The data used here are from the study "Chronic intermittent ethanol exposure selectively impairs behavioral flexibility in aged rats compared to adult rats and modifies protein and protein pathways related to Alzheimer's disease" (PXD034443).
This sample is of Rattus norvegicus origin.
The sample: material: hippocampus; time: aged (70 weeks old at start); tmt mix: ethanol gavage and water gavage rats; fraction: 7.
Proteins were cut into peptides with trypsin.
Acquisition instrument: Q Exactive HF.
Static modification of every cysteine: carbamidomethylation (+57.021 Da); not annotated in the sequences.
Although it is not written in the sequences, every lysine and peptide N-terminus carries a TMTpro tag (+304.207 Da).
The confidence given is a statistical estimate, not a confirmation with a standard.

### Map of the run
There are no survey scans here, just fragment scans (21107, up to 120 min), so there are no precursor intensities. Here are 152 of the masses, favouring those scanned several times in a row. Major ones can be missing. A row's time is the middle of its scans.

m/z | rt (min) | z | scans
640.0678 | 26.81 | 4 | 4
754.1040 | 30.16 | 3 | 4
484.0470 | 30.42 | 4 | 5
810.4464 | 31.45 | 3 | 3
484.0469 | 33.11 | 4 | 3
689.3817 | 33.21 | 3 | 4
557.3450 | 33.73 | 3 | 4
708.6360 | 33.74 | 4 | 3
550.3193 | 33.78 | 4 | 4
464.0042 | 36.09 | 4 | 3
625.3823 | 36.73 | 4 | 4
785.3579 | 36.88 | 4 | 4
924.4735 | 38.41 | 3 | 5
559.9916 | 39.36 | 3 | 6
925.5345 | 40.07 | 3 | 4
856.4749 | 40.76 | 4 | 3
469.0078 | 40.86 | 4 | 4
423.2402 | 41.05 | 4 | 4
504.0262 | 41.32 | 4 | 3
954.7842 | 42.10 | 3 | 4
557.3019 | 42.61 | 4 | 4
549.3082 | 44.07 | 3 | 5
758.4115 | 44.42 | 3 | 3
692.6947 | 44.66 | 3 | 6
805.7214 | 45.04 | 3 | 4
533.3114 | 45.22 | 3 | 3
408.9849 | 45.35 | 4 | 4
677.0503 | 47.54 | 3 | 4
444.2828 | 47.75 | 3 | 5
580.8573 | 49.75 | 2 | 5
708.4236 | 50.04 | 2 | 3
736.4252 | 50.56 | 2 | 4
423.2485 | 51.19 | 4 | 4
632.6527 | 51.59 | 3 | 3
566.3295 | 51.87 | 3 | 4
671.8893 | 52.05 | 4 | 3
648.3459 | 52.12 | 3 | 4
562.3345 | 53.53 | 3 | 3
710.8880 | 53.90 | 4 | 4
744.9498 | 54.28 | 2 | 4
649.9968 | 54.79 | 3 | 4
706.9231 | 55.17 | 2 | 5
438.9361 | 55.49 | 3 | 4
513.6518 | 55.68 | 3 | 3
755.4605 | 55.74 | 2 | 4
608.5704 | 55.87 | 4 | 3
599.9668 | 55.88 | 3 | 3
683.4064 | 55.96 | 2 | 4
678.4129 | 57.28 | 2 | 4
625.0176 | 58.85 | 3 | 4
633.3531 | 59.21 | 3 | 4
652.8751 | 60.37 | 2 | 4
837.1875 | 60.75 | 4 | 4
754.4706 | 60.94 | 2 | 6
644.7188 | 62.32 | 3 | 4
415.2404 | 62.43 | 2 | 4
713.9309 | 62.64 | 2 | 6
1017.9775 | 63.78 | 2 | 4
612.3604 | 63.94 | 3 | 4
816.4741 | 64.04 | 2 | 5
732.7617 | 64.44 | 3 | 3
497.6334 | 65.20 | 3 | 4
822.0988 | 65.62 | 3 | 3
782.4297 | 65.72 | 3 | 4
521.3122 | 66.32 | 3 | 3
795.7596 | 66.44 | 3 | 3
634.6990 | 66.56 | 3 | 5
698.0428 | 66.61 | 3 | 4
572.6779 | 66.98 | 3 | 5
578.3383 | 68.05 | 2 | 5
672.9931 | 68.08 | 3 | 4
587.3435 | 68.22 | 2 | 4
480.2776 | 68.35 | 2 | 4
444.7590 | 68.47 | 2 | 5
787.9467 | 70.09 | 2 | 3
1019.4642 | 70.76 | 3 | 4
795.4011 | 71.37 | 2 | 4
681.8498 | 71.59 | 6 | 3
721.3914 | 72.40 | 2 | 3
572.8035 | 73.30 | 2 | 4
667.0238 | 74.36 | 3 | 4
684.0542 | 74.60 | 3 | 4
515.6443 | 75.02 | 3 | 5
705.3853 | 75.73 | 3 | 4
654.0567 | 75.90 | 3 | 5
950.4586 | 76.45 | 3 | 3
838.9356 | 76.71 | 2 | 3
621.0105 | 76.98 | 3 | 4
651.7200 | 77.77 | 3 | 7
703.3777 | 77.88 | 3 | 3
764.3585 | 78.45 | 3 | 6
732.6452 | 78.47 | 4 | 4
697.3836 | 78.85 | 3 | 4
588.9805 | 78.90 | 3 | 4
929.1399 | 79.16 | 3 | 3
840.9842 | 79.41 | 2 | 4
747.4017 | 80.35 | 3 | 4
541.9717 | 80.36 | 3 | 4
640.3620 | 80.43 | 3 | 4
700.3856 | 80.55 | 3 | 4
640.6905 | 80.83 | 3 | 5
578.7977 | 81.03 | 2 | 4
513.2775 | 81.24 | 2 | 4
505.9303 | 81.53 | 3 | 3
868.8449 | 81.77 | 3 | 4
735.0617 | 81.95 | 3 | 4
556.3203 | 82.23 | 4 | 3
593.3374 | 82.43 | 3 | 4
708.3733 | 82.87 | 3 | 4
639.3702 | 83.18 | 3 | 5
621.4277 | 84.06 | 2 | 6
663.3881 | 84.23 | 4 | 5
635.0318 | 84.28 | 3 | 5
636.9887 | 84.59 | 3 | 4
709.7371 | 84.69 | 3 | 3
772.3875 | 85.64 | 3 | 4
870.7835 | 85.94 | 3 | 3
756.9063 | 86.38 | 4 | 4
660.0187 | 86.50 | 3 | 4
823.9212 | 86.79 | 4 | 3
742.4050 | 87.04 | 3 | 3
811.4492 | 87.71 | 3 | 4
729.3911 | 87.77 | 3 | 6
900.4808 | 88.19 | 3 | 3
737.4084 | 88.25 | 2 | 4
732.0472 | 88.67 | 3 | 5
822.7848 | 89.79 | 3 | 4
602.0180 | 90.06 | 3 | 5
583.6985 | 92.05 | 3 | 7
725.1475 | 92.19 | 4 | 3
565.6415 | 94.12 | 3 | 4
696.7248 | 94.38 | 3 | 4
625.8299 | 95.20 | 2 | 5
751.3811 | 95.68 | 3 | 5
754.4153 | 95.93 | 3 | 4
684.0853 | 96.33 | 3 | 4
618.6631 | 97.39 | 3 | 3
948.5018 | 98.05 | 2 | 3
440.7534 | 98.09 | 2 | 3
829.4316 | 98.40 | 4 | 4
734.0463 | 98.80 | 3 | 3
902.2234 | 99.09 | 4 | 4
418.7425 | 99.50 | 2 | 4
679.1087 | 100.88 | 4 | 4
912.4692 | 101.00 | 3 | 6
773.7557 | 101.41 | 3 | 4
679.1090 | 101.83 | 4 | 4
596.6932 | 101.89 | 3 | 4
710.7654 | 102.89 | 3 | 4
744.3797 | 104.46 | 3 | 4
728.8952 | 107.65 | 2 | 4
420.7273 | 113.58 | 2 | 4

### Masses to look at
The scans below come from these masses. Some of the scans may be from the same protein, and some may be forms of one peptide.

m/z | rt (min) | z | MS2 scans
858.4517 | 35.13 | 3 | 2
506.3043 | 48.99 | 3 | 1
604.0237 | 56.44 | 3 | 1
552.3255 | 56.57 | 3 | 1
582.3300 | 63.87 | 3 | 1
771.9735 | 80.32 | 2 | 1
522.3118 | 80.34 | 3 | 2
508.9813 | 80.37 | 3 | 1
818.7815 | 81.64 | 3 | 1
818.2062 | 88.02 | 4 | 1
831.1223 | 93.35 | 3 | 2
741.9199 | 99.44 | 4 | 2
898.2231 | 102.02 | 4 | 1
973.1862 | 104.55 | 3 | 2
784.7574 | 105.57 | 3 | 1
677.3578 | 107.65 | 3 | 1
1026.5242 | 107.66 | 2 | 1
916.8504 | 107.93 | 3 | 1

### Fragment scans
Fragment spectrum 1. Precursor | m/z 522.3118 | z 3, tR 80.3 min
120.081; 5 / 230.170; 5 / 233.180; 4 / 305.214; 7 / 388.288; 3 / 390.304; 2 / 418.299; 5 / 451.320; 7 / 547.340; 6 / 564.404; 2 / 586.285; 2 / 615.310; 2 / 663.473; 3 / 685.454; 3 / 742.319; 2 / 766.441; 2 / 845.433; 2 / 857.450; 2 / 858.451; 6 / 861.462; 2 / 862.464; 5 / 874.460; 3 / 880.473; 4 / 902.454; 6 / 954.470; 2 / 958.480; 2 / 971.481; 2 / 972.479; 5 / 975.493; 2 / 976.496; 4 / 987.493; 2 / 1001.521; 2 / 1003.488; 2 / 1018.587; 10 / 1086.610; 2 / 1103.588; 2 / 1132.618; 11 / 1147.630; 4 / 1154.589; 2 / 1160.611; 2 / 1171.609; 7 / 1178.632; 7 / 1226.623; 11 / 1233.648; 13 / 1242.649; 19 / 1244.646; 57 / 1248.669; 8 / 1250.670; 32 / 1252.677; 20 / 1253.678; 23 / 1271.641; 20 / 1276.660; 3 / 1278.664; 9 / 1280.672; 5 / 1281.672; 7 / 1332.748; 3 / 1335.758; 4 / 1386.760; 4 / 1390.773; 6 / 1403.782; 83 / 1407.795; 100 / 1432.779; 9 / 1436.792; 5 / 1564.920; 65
Best candidate: IEGFEVLK with a sodium ion in place of a proton (+21.982 Da); the site is not settled
ID confidence: 40%
Could also be: -
Protein: Protein phosphatase 1 regulatory subunit 7 (Ppp1r7, Q5HZV9), if the peptide is right
Ion assignments: precursor = 1564.920 | y6 = 1018.587 | y1 = 451.320 | tag ion = 305.214 | b5 = 902.454 | b2 = 547.340 | b1 = 418.299 | imm F = 120.081 | y7 = 1147.630 | y3 = 663.473 | a5 = 874.460 | y2 = 564.404 | a1 = 390.304 | b6 = 1001.521

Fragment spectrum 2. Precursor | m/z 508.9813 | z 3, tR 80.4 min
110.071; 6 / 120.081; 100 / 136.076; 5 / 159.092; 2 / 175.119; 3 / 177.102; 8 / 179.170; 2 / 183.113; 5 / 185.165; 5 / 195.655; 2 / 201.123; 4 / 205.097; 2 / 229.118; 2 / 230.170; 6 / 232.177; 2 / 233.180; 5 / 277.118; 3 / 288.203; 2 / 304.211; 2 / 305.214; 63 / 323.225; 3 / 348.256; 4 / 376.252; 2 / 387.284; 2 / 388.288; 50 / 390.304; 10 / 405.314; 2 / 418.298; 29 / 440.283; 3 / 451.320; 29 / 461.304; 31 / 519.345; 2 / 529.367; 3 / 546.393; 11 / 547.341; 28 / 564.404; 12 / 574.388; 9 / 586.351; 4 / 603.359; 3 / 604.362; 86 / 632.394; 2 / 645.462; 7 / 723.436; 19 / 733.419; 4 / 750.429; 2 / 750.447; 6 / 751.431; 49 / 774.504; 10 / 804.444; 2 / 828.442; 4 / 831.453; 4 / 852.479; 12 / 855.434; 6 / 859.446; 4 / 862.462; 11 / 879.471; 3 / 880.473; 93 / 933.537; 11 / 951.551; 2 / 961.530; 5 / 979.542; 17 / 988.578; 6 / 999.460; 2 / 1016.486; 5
Best candidate: none found

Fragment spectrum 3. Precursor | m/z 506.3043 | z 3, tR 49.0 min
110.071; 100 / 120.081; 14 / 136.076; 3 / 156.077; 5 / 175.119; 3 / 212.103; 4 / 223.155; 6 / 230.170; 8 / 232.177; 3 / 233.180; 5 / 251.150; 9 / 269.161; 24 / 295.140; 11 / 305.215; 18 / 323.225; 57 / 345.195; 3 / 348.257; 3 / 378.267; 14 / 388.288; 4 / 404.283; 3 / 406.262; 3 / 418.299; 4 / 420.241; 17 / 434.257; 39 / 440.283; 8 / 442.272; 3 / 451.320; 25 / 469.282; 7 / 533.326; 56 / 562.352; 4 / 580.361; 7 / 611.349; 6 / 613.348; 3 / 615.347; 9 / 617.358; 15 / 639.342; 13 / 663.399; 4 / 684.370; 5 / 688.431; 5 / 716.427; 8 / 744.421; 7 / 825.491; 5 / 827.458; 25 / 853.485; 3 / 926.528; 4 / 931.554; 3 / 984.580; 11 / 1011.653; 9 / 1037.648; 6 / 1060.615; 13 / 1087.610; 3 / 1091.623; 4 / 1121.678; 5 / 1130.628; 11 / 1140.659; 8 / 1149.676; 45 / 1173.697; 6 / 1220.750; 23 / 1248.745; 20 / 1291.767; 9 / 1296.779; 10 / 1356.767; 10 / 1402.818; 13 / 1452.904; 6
Best candidate: EVTRFEK
ID confidence: 98%
Could also be: -
Protein: Sorting nexin-1 (Snx1, Q99N27)
Ion assignments: b2 = 533.326 | b1 = 434.257 | y1 = 451.320 | tag ion = 305.215 | imm F = 120.081 | y5 = 984.580 | y2 = 580.361 | y2-H2O = 562.352 | a1 = 406.262 | y4++ = 442.272

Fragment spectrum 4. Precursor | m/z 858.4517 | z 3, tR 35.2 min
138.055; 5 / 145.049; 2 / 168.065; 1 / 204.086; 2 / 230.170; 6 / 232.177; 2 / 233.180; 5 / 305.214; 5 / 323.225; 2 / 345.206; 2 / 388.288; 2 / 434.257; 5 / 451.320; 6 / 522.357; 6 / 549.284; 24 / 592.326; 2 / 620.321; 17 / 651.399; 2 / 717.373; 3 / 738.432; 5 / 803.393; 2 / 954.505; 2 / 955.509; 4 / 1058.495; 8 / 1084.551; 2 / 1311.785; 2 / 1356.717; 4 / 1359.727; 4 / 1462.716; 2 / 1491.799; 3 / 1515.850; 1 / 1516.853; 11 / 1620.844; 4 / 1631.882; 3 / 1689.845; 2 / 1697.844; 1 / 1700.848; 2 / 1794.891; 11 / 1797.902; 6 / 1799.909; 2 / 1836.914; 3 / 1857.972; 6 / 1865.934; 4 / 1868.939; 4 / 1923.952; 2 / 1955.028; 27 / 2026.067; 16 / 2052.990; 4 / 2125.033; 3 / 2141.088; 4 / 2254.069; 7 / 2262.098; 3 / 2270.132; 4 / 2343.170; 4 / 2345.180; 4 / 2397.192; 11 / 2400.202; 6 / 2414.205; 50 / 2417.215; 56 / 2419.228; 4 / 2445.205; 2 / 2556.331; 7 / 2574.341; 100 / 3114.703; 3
Best candidate: EDAPPEDKESESEAK
ID confidence: 99%
Could also be: -
Protein: Phosphatidate cytidylyltransferase 2 (Cds2, Q91XU8)
Ion assignments: b2 = 549.284 | b3 = 620.321 | b7 = 1058.495 | y1 = 451.320 | y2 = 522.357 | y4 = 738.432 | b1 = 434.257 | tag ion = 305.214 | b4 = 717.373 | y6 = 954.505 | y3 = 651.399 | b10-NH3 = 1689.845 | a3 = 592.326 | y8 = 1515.850

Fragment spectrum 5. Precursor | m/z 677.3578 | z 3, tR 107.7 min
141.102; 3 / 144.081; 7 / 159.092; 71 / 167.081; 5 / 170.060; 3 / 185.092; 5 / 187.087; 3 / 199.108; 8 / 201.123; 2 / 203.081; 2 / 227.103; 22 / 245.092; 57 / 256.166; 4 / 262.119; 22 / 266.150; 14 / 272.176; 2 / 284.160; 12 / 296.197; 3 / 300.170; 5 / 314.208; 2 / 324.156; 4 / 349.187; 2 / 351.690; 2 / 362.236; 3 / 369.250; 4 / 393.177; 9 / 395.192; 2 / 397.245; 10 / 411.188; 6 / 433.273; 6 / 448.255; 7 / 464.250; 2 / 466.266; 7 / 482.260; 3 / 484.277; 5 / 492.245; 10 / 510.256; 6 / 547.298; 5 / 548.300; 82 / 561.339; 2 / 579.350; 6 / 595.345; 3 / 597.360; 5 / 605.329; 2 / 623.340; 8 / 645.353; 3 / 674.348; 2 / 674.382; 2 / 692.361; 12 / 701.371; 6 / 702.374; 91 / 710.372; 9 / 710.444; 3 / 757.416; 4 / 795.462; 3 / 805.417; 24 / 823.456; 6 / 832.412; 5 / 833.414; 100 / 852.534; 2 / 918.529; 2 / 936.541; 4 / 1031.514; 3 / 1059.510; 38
Best candidate: GADPGMPEPSVLSLLWG
ID confidence: 99%
Could also be: -
Protein: Mitochondrial import receptor subunit TOM7 homolog (Tomm7, D3ZMR1)
Ion assignments: b6 = 833.414 | b5 = 702.374 | b3 = 548.300 | imm W = 159.092 | b8 = 1059.510 | a6 = 805.417 | y2 = 262.119 | internal PE = 227.103 | internal PSV-H2O = 266.150 | internal PSV = 284.160 | internal PSVL = 397.245 | internal PEPSVL = 623.340 | internal PE-CO = 199.108 | b2 = 433.273 | internal PEPS = 411.188 | internal PEPSV = 510.256 | internal PS = 185.092 | internal PS-H2O = 167.081 | internal PSVLS = 484.277 | internal PSVLSL = 597.360 | internal LW = 300.170 | internal PEP = 324.156 | a8 = 1031.514 | b4 = 645.353 | b1 = 362.236 | internal LSL-H2O = 296.197 | internal LSL = 314.208 | internal LW-CO = 272.176 | a5 = 674.382 | internal LS = 201.123

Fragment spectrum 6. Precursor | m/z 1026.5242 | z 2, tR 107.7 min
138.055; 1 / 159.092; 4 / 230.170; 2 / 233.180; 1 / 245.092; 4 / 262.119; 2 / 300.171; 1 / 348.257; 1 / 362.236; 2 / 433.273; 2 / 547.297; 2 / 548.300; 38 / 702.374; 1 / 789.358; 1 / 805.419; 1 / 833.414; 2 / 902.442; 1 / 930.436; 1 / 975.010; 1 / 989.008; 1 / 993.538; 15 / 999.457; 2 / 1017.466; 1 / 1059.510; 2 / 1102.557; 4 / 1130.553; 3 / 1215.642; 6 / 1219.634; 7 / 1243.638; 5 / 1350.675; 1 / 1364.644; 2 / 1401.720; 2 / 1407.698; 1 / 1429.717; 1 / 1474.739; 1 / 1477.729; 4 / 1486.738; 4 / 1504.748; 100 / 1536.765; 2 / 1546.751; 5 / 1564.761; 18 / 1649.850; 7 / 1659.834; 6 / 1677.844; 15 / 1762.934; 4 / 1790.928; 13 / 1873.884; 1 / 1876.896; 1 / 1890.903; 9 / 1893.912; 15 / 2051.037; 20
Best candidate: no confident match

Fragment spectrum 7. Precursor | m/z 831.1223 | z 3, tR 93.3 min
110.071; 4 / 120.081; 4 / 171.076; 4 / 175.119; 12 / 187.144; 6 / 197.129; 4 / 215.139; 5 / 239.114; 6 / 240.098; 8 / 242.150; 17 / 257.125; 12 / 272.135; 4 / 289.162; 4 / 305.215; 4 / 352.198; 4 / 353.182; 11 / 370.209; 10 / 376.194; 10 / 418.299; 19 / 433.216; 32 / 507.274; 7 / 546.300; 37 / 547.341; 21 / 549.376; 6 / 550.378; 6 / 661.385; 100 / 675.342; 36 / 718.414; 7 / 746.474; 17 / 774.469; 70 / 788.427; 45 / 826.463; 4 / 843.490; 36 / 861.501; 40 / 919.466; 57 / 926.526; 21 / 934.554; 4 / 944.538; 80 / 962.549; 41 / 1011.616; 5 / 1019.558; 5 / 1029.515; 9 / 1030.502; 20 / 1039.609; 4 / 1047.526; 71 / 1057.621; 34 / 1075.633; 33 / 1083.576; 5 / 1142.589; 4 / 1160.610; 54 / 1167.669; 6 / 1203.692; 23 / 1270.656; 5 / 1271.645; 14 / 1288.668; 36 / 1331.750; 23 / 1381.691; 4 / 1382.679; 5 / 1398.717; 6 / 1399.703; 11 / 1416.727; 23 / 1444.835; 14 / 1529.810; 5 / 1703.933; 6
Best candidate: IENISTLQQLQMLELGSNR
ID confidence: 99%
Could also be: -
Protein: Protein phosphatase 1 regulatory subunit 7 (Ppp1r7, Q5HZV9)
Ion assignments: b3 = 661.385 | b6-H2O = 944.538 | y9 = 1047.526 | b4 = 774.469 | y8 = 919.466 | y10 = 1160.610 | y7 = 788.427 | b6 = 962.549 | b5 = 861.501 | y5 = 546.300 | b5-H2O = 843.490 | y11 = 1288.668 | y6 = 675.342 | b7-H2O = 1057.621 | b7 = 1075.633 | y4 = 433.216 | y12 = 1416.727 | b8 = 1203.692 | b9 = 1331.750 | b2 = 547.341 | y9-NH3 = 1030.502 | b1 = 418.299 | internal LQ = 242.150 | a4 = 746.474 | y11-NH3 = 1271.645 | b10 = 1444.835 | y1 = 175.119 | internal QQ = 257.125 | y12-NH3 = 1399.703 | y3 = 376.194 | internal LQQ = 370.209 | y9-H2O = 1029.515 | internal TL-CO = 187.144 | y12-H2O = 1398.717 | b12 = 1703.933 | internal TL = 215.139 | y11-H2O = 1270.656 | y13 = 1529.810 | internal TL-H2O = 197.129 | a6 = 934.554 | y2 = 289.162 | tag ion = 305.215 | y2-NH3 = 272.135 | y10-H2O = 1142.589

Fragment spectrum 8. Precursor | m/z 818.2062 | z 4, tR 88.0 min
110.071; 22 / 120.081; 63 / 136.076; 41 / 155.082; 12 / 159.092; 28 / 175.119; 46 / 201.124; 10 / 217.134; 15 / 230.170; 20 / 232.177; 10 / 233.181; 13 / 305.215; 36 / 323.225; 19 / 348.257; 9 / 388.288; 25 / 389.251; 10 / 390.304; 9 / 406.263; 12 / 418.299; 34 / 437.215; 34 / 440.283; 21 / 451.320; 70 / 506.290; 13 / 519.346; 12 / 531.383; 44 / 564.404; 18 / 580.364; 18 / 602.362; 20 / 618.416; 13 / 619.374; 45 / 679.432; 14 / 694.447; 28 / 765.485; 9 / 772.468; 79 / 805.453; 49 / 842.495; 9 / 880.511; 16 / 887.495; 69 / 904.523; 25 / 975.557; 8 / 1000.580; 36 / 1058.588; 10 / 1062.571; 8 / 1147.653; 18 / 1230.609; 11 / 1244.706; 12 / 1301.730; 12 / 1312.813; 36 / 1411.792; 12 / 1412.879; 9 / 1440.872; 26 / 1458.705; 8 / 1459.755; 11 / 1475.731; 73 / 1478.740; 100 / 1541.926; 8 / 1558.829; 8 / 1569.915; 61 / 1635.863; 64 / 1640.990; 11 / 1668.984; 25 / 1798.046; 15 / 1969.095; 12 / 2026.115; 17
Best candidate: LIYADKQEVQGDGPFLDGINVTIR
ID confidence: 99%
Could also be: -
Protein: Ubiquitin-protein ligase E3C (Ube3c, D3ZHB7)
Ion assignments: y7 = 772.468 | y8 = 887.495 | imm F = 120.081 | b8 = 1569.915 | y1 = 175.119 | internal ADK = 619.374 | b2 = 531.383 | imm Y = 136.076 | tag ion = 305.215 | b6 = 1312.813 | y9 = 1000.580 | b1 = 418.299 | b3 = 694.447 | b7 = 1440.872 | b9 = 1668.984 | y5 = 602.362 | y10 = 1147.653 | b13 = 2026.115 | b5 = 880.511 | y12 = 1301.730 | b12 = 1969.095 | internal GP = 155.082 | y11 = 1244.706 | a9 = 1640.990 | internal VT = 201.124 | y3 = 389.251 | b4 = 765.485 | a1 = 390.304 | a7 = 1412.879 | a8 = 1541.926

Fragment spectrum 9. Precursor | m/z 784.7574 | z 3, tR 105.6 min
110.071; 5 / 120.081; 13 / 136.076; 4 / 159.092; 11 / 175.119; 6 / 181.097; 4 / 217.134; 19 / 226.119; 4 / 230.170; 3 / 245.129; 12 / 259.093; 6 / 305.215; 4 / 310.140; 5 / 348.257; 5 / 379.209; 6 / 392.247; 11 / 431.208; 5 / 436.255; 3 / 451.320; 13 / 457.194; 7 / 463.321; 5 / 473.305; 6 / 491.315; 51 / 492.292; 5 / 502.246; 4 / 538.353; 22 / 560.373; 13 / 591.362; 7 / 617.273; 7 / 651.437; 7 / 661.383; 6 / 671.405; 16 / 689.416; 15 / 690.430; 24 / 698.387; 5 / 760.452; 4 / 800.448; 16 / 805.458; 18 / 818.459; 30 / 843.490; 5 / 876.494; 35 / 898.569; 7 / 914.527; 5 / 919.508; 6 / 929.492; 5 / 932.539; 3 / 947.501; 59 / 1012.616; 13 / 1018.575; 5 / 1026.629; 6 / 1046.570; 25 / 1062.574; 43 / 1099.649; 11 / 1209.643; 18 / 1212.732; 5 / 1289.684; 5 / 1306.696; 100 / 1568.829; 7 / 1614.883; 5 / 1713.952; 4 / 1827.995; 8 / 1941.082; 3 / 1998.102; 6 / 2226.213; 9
Best candidate: SVPTEEVPFWADVVLGFR
ID confidence: 99%
Could also be: -
Protein: D-aspartate oxidase (Ddo, D3ZDM7)
Ion assignments: y11 = 1306.696 | b6 = 947.501 | b2 = 491.315 | y9 = 1062.574 | y8 = 876.494 | b5 = 818.459 | b7 = 1046.570 | y6 = 690.430 | internal PF-CO = 217.134 | y10 = 1209.643 | y7 = 805.458 | b5-H2O = 800.448 | b4-H2O = 671.405 | b4 = 689.416 | a3 = 560.373 | imm F = 120.081 | internal PF = 245.129 | imm W = 159.092 | b1 = 392.247 | internal PFWAD = 617.273 | y5 = 591.362 | internal PTEE = 457.194 | y1 = 175.119 | y3 = 379.209 | a6 = 919.508 | b2-H2O = 473.305 | internal EE = 259.093 | a2 = 463.321 | y4 = 492.292 | b6-H2O = 929.492 | internal PFW = 431.208 | a7 = 1018.575 | tag ion = 305.215 | internal PFWA = 502.246
Further peaks fit a co-eluting peptide: ALAPQLAGLLSPGSVLLLSAR/3 at m/z 784.48, with b6 = 898.569 | y10 = 1012.616 | b8 = 1026.629 | y11 = 1099.649 | y12 = 1212.732

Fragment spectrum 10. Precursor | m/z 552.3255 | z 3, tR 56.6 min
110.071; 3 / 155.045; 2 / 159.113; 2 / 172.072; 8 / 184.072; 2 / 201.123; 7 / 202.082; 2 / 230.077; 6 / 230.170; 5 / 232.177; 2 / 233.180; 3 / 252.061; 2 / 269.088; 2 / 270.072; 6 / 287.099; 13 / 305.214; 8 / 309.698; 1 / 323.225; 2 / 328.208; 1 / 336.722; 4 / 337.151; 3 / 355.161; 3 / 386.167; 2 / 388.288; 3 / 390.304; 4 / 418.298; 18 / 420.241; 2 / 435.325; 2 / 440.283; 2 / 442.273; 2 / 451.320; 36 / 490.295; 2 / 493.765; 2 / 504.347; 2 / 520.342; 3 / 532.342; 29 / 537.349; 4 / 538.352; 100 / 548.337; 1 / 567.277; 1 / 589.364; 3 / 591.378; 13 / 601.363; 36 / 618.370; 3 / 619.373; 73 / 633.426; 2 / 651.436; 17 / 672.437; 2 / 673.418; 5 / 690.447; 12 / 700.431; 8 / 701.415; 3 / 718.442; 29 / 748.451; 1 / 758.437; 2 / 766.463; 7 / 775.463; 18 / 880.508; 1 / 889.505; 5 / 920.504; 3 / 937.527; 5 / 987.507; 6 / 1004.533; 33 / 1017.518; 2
Best candidate: LNSVGNDLSK
ID confidence: 99%
Could also be: -
Protein: Integrin beta (Itgb8, A0ABK0L719)
Ion assignments: y2 = 538.352 | b3 = 619.373 | y1 = 451.320 | b3-H2O = 601.363 | b7 = 1004.533 | b4 = 718.442 | b2 = 532.342 | b1 = 418.298 | b5 = 775.463 | y3 = 651.436 | internal GND = 287.099 | a3 = 591.378 | a4 = 690.447 | b4-H2O = 700.431 | internal GN = 172.072 | tag ion = 305.214 | y4 = 766.463 | internal LS = 201.123 | b7-NH3 = 987.507 | internal ND = 230.077 | b6 = 889.505 | y6 = 937.527 | a1 = 390.304 | y6-NH3 = 920.504 | y2-H2O = 520.342 | b4-NH3 = 701.415 | internal NS = 202.082 | internal NS-H2O = 184.072 | internal VGND = 386.167 | b5-NH3 = 758.437 | a2 = 504.347 | y3-H2O = 633.426 | y5 = 880.508 | y4-H2O = 748.451

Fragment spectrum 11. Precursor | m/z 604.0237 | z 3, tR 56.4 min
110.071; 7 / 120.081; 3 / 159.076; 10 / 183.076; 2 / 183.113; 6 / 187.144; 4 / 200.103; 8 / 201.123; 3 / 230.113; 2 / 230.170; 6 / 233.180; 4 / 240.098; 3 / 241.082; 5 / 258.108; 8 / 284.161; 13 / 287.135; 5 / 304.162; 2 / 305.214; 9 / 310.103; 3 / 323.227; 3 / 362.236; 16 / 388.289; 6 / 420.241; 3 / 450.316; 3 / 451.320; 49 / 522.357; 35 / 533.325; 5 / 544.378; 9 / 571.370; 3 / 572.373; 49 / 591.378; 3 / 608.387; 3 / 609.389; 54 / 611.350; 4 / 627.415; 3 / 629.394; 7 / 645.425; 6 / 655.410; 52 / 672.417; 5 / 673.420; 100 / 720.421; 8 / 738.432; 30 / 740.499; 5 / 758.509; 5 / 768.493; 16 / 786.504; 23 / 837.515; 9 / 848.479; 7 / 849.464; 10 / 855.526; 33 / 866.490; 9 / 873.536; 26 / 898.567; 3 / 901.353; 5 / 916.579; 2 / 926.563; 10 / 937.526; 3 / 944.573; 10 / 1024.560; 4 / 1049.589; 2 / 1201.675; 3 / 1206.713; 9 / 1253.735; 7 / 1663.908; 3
Best candidate: GPLTISAQESAK
ID confidence: 99%
Could also be: -
Protein: Intersectin-1 (Itsn1, Q9WVE9)
Ion assignments: b4 = 673.420 | y3 = 609.389 | b4-H2O = 655.410 | y1 = 451.320 | b3 = 572.373 | y2 = 522.357 | b6-H2O = 855.526 | y4 = 738.432 | b6 = 873.536 | b5 = 786.504 | b5-H2O = 768.493 | b1 = 362.236 | y5-NH3 = 849.464 | internal SA = 159.076 | b7 = 944.573 | b7-H2O = 926.563 | tag ion = 305.214 | a3 = 544.378 | y5 = 866.490 | internal QE = 258.108 | y4-H2O = 720.421 | internal AQ = 200.103 | y5-H2O = 848.479 | internal IS-H2O = 183.113 | a4 = 645.425 | a5 = 758.509 | internal SAQ = 287.135 | y7 = 1024.560 | y6 = 937.526 | internal QE-H2O = 240.098 | internal IS = 201.123 | y3-H2O = 591.378 | b9 = 1201.675 | a7 = 916.579 | internal QE-CO = 230.113

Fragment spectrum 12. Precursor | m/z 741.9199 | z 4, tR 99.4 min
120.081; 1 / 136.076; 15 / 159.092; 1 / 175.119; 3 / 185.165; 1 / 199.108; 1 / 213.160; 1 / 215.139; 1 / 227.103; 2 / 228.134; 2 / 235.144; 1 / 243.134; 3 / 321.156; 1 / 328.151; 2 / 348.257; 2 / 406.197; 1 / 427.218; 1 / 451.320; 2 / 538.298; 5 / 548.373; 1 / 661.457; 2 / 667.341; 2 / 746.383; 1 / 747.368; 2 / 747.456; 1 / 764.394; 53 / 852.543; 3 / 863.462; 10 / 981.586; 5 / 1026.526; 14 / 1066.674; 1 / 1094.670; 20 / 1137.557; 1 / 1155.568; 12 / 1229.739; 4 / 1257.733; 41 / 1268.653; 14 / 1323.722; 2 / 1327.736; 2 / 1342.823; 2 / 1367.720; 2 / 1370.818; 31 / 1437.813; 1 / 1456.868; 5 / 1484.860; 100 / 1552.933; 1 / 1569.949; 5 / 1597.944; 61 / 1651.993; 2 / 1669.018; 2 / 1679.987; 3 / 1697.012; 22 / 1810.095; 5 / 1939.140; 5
Best candidate: KDELYLNLVLEYVPETVYR
ID confidence: 99%
Could also be: -
Protein: Glycogen synthase kinase-3 alpha (Gsk3a, P18265)
Ion assignments: b7 = 1484.860 | b8 = 1597.944 | y6 = 764.394 | b5 = 1257.733 | b6 = 1370.818 | b9 = 1697.012 | b4 = 1094.670 | imm Y = 136.076 | y10 = 1268.653 | y8 = 1026.526 | y9 = 1155.568 | y7 = 863.462 | a7 = 1456.868 | b10 = 1810.095 | a8 = 1569.949 | y4 = 538.298 | b3 = 981.586 | b11 = 1939.140 | a5 = 1229.739 | internal EL = 243.134 | b2 = 852.543 | y1 = 175.119 | b9-NH3 = 1679.987 | internal LN = 228.134 | y6-NH3 = 747.368 | y5 = 667.341 | internal PET = 328.151 | a6 = 1342.823 | a9 = 1669.018 | y11 = 1367.720 | internal PE = 227.103 | internal ELY = 406.197 | internal EL-CO = 215.139 | y6-H2O = 746.383 | y9-H2O = 1137.557 | a4 = 1066.674 | internal VPET = 427.218 | internal LV-CO = 185.165 | internal PE-CO = 199.108 | internal LV = 213.160 | y2-NH3 = 321.156

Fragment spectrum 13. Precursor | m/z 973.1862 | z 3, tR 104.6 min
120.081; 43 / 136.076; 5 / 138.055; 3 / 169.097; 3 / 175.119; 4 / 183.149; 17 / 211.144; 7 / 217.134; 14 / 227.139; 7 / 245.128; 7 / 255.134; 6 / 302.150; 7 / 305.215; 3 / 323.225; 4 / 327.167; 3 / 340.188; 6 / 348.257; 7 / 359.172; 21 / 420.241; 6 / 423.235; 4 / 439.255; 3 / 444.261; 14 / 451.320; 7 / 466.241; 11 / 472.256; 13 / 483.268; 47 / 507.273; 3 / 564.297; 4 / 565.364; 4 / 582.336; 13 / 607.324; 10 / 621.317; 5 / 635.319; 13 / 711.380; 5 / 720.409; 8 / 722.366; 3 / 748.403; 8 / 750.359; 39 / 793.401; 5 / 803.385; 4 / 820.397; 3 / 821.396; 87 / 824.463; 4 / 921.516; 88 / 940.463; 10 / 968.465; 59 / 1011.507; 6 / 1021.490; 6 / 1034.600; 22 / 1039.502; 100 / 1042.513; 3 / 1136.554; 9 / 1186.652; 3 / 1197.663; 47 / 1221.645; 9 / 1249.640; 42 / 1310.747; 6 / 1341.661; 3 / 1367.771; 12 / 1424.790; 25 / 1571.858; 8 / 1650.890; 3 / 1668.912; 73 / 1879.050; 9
Best candidate: DSGGEAFAPIPFGGIYLPLEVPPNR
ID confidence: 99%
Could also be: -
Protein: ubiquitinyl hydrolase 1 (Otud7a, A0ABK0LYK0)
Ion assignments: b8 = 1039.502 | y8 = 921.516 | b6 = 821.396 | y15 = 1668.912 | b7 = 968.465 | y4 = 483.268 | y10 = 1197.663 | imm F = 120.081 | b10 = 1249.640 | b5 = 750.359 | y13 = 1424.790 | y9 = 1034.600 | internal PFGG = 359.172 | internal PI-CO = 183.149 | internal PF-CO = 217.134 | internal PFGGIY = 635.319 | y5 = 582.336 | internal PFGGI = 472.256 | y12 = 1367.771 | y4-NH3 = 466.241 | b9 = 1136.554 | a10 = 1221.645 | y17 = 1879.050 | y14 = 1571.858 | internal PFG = 302.150 | internal PF = 245.128 | internal PI = 211.144 | b1 = 420.241 | y11 = 1310.747 | internal PLE = 340.188 | a8 = 1011.507 | b8-H2O = 1021.490 | b4 = 621.317 | imm Y = 136.076 | a6 = 793.401 | y6 = 711.380 | y1 = 175.119 | b6-H2O = 803.385 | b3 = 564.297 | y7 = 824.463 | internal PLEV = 439.255 | tag ion = 305.215 | a5 = 722.366 | b2 = 507.273 | internal AP = 169.097 | y15-H2O = 1650.890

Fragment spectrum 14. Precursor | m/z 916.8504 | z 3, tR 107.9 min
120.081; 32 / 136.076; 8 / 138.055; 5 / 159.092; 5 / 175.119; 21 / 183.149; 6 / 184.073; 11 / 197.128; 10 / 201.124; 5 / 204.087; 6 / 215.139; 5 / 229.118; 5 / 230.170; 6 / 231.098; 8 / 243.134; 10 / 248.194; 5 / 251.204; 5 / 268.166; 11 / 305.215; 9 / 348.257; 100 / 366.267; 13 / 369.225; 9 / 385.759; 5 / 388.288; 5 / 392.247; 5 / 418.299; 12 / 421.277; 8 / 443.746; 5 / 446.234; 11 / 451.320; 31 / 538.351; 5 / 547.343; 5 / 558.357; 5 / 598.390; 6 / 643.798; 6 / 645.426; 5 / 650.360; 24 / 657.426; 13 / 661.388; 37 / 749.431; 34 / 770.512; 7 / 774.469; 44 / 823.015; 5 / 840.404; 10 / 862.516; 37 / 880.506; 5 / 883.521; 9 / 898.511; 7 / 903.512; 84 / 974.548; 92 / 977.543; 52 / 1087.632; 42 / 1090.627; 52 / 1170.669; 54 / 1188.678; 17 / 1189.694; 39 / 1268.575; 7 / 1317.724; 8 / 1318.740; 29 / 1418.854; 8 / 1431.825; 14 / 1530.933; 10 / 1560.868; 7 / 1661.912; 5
Best candidate: IENLEALTELEVLDISFNLLR
ID confidence: 99%
Could also be: -
Protein: Protein phosphatase 1 regulatory subunit 7 (Ppp1r7, Q5HZV9)
Ion assignments: b6 = 974.548 | b5 = 903.512 | b8-H2O = 1170.669 | y8 = 977.543 | y9 = 1090.627 | b4 = 774.469 | b7 = 1087.632 | y10 = 1189.694 | b3 = 661.388 | y7 = 862.516 | y6 = 749.431 | imm F = 120.081 | y11 = 1318.740 | y1 = 175.119 | b8 = 1188.678 | y12 = 1431.825 | b1 = 418.299 | internal LT-H2O = 197.128 | internal LE = 243.134 | tag ion = 305.215 | internal TE = 231.098 | b9 = 1317.724 | y13 = 1560.868 | b2 = 547.343 | internal LT = 215.139 | internal IS = 201.124 | y14 = 1661.912 | internal EV = 229.118

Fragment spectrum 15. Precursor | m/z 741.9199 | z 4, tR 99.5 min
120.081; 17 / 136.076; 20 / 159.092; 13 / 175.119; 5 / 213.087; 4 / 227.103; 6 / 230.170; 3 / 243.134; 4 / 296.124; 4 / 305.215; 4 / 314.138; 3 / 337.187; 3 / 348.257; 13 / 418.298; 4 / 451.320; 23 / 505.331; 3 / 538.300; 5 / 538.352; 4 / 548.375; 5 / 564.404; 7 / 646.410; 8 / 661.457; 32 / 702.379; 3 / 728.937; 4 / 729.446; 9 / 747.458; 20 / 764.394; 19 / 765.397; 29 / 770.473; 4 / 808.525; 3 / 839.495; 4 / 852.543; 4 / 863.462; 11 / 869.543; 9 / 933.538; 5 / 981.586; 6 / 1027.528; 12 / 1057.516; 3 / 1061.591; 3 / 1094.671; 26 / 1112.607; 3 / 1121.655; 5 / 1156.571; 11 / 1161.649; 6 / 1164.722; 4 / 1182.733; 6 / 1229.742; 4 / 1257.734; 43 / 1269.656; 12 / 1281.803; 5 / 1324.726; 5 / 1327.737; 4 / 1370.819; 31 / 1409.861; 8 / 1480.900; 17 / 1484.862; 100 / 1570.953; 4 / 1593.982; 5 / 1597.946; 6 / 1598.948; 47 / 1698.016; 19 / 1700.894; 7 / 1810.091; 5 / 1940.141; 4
The same precursor as scan 12 and at about the same time. The peaks in common include scan 12's b6, b7, b8, b10, y1, y4, y6 and y7.
Best candidate: KDELYLNLVLEYVPETVYR
ID confidence: 99%
Could also be: -
Protein: Glycogen synthase kinase-3 alpha (Gsk3a, P18265)
Ion assignments: b7 = 1484.862 | b5 = 1257.734 | b6 = 1370.819 | b4 = 1094.671 | imm Y = 136.076 | y6 = 764.394 | y7 = 863.462 | b3 = 981.586 | b8 = 1597.946 | b10 = 1810.091 | y4 = 538.300 | y1 = 175.119 | a5 = 1229.742 | b2 = 852.543 | tag ion = 305.215
Further peaks fit a co-eluting peptide: LEVTWQTPSTWPDPESFPLK/4 at m/z 742.40, with y1 = 451.320 | y2 = 564.404 | b3 = 646.410 | y3 = 661.457 | b4 = 747.458 | y4 = 808.525 | b5 = 933.538 | b6 = 1061.591 | y7 = 1121.655

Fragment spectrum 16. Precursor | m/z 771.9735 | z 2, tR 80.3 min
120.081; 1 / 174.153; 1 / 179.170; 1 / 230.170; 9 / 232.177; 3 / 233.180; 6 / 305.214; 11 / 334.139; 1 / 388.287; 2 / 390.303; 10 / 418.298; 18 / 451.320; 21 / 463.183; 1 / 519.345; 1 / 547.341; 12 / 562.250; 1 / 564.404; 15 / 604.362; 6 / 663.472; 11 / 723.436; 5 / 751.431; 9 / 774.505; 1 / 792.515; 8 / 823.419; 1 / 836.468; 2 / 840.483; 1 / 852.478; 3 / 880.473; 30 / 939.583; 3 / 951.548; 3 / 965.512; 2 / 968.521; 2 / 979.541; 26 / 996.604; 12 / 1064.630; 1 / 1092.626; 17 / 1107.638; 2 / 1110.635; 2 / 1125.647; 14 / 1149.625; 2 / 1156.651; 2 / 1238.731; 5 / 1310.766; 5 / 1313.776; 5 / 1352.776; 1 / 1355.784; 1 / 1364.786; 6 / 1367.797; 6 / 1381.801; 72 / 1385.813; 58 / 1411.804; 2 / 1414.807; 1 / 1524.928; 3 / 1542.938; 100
Best candidate: IEGFEVLK
ID confidence: 99%
Could also be: -
Protein: Protein phosphatase 1 regulatory subunit 7 (Ppp1r7, Q5HZV9)
Ion assignments: precursor = 1542.938 | b5 = 880.473 | b6 = 979.541 | y1 = 451.320 | b1 = 418.298 | b7 = 1092.626 | y2 = 564.404 | y7 = 1125.647 | b2 = 547.341 | y6 = 996.604 | tag ion = 305.214 | y3 = 663.472 | a1 = 390.303 | b4 = 751.431 | y4 = 792.515 | b3 = 604.362 | a4 = 723.436 | a5 = 852.478 | a6 = 951.548 | y5 = 939.583 | y7-H2O = 1107.638 | internal EGFE = 463.183 | a2 = 519.345 | imm F = 120.081 | internal EGF = 334.139 | y4-H2O = 774.505 | a7 = 1064.630

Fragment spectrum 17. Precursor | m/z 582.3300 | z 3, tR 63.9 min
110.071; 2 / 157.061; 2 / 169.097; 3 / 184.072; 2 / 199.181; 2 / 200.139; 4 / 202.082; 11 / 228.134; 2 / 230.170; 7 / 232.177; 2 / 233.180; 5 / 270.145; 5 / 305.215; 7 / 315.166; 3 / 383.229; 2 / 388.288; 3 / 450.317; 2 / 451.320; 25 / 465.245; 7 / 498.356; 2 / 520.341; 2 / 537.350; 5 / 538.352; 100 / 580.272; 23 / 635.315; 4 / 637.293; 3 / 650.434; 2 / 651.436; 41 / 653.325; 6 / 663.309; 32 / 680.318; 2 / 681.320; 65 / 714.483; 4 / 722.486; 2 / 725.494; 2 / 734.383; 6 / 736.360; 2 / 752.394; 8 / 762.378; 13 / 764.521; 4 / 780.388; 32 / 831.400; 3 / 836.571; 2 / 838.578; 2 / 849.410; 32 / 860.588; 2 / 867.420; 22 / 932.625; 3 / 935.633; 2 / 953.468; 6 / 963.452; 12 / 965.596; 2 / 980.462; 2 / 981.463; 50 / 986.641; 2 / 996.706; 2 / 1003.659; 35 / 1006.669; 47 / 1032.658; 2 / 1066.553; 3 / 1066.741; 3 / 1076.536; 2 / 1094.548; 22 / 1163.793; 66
Best candidate: CDTVSNLISK
ID confidence: 99%
Could also be: -
Protein: Integrin beta (Itgb8, A0ABK0L719)
Ion assignments: y2 = 538.352 | b3 = 681.320 | b6 = 981.463 | y3 = 651.436 | b4 = 780.388 | b3-H2O = 663.309 | b5-H2O = 849.410 | y1 = 451.320 | b2 = 580.272 | b7 = 1094.548 | b5 = 867.420 | b4-H2O = 762.378 | b6-H2O = 963.452 | internal SN = 202.082 | a4 = 752.394 | b1 = 465.245 | tag ion = 305.215 | a6 = 953.468 | a3 = 653.325 | y4 = 764.521 | internal NL-CO = 200.139 | internal SNL = 315.166 | a7 = 1066.553 | y2-H2O = 520.341 | internal NL = 228.134 | b7-H2O = 1076.536 | internal SN-H2O = 184.072 | y6 = 965.596

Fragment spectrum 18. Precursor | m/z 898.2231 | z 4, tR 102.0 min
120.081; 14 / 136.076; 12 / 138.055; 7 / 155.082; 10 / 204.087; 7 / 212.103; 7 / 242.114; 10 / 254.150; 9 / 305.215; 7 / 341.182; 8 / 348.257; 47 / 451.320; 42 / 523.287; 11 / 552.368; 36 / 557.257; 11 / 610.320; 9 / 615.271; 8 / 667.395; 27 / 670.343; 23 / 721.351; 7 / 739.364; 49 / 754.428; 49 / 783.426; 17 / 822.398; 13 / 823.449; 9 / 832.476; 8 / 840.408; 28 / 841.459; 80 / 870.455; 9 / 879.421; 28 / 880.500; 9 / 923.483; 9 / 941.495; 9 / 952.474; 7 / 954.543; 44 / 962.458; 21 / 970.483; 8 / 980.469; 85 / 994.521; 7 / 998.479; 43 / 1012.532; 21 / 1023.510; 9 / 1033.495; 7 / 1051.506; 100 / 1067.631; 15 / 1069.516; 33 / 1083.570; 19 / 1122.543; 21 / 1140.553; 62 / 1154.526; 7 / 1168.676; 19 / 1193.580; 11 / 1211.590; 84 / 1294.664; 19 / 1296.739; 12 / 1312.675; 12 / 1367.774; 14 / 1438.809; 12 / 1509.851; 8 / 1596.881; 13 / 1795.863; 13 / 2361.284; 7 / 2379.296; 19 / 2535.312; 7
Best candidate: SMSETGTAAAPGVSSELLSAAAQTLLSSDTK
ID confidence: 99%
Could also be: -
Protein: Protein capicua homolog (Cic, A0A8I6APH0)
Ion assignments: b8-H2O = 1051.506 | b7-H2O = 980.469 | b10 = 1211.590 | y5 = 841.459 | b9 = 1140.553 | y4 = 754.428 | b4 = 739.364 | y6 = 954.543 | b7 = 998.479 | y1 = 451.320 | y2 = 552.368 | b8 = 1069.516 | b5 = 840.408 | b6-H2O = 879.421 | y3 = 667.395 | b9-H2O = 1122.543 | y21 = 2379.296 | y8 = 1168.676 | y7 = 1067.631 | y10 = 1367.774 | y13 = 1596.881 | b5-H2O = 822.398 | y9 = 1296.739 | y11 = 1438.809 | b10-H2O = 1193.580 | internal PGVSSE = 557.257 | b2 = 523.287 | internal PG = 155.082 | y5-H2O = 823.449 | internal PGV = 254.150 | b3 = 610.320 | a7 = 970.483 | y12 = 1509.851 | internal PGVS = 341.182 | b4-H2O = 721.351 | tag ion = 305.215 | y21-H2O = 2361.284

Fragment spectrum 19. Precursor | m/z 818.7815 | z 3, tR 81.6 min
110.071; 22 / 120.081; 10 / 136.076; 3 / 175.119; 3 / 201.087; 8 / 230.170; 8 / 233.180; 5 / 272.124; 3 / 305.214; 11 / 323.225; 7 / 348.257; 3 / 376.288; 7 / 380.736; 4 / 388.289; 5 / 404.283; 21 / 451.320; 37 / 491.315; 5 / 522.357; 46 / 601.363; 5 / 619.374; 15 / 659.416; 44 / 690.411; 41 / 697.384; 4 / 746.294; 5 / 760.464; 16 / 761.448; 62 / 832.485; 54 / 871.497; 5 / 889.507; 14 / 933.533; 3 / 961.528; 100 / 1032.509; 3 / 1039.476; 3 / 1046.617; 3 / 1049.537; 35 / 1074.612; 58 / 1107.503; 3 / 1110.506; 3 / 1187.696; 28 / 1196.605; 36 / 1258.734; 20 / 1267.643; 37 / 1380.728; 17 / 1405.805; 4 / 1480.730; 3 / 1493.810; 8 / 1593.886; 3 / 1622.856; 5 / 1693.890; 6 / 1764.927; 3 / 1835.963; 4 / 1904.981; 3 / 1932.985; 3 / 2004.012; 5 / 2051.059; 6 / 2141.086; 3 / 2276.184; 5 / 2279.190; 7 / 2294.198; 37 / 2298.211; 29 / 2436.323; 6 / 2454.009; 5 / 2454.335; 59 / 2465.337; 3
Best candidate: VSQAAAELLAFCETHAK
ID confidence: 99%
Could also be: -
Protein: Guanine nucleotide-binding protein G(I)/G(S)/G(O) subunit gamma-8 (Gng8, P63077)
Ion assignments: b7 = 961.528 | b5 = 761.448 | precursor = 2454.335 | b8 = 1074.612 | b6 = 832.485 | y2 = 522.357 | y3 = 659.416 | b4 = 690.411 | y1 = 451.320 | y8 = 1267.643 | y7 = 1196.605 | y6 = 1049.537 | b9 = 1187.696 | imm H = 110.071 | b1 = 404.283 | b10 = 1258.734 | y9 = 1380.728 | y4 = 760.464 | b3 = 619.374 | y5 = 889.507 | tag ion = 305.214 | imm F = 120.081 | internal AE = 201.087 | y10 = 1493.810 | a1 = 376.288 | y16 = 2051.059 | y12 = 1693.890 | y11 = 1622.856 | b16 = 2004.012 | b2 = 491.315 | b3-H2O = 601.363 | y5-H2O = 871.497 | y4++ = 380.736 | b11 = 1405.805 | y14 = 1835.963 | b15 = 1932.985 | y13 = 1764.927 | internal AAE = 272.124 | a15 = 1904.981 | y6-NH3 = 1032.509 | a8 = 1046.617 | a7 = 933.533

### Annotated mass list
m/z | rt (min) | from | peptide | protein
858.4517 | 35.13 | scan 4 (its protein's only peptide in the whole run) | EDAPPEDKESESEAK | Cds2 (rests on one peptide)
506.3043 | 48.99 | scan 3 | EVTRFEK | Snx1
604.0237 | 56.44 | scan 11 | GPLTISAQESAK | Itsn1
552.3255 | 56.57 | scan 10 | LNSVGNDLSK | Itgb8
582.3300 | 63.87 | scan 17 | CDTVSNLISK | Itgb8
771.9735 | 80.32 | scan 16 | IEGFEVLK | Ppp1r7
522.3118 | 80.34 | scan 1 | IEGFEVLK with a sodium ion in place of a proton (+21.982 Da) (unlocalised) (only a guess) | Ppp1r7, if the peptide is right
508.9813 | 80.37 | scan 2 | unlabelled | -
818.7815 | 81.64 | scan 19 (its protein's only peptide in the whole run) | VSQAAAELLAFCETHAK | Gng8 (rests on one peptide)
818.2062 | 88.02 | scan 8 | LIYADKQEVQGDGPFLDGINVTIR | Ube3c
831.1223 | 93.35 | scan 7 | IENISTLQQLQMLELGSNR | Ppp1r7
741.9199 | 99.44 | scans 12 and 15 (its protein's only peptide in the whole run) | KDELYLNLVLEYVPETVYR | Gsk3a (rests on one peptide)
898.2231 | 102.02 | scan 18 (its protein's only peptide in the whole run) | SMSETGTAAAPGVSSELLSAAAQTLLSSDTK | Cic (rests on one peptide)
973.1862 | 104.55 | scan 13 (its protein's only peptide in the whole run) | DSGGEAFAPIPFGGIYLPLEVPPNR | Otud7a (rests on one peptide)
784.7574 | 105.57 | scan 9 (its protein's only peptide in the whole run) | SVPTEEVPFWADVVLGFR | Ddo (rests on one peptide)
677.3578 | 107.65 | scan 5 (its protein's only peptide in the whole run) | GADPGMPEPSVLSLLWG | Tomm7 (rests on one peptide)
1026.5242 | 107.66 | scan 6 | unlabelled | -
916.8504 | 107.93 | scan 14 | IENLEALTELEVLDISFNLLR | Ppp1r7

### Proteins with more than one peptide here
- Scans 7, 14 and 16: 3 peptides of Protein phosphatase 1 regulatory subunit 7 (Ppp1r7, Q5HZV9). These scans cover residues 91-98, 135-155 and 179-197 of its 360 residues. Scan 1 may belong here too.
- Scans 10 and 17: 2 peptides of Integrin beta (Itgb8, A0ABK0L719). These scans cover residues 83-92 and 166-175 of its 825 residues.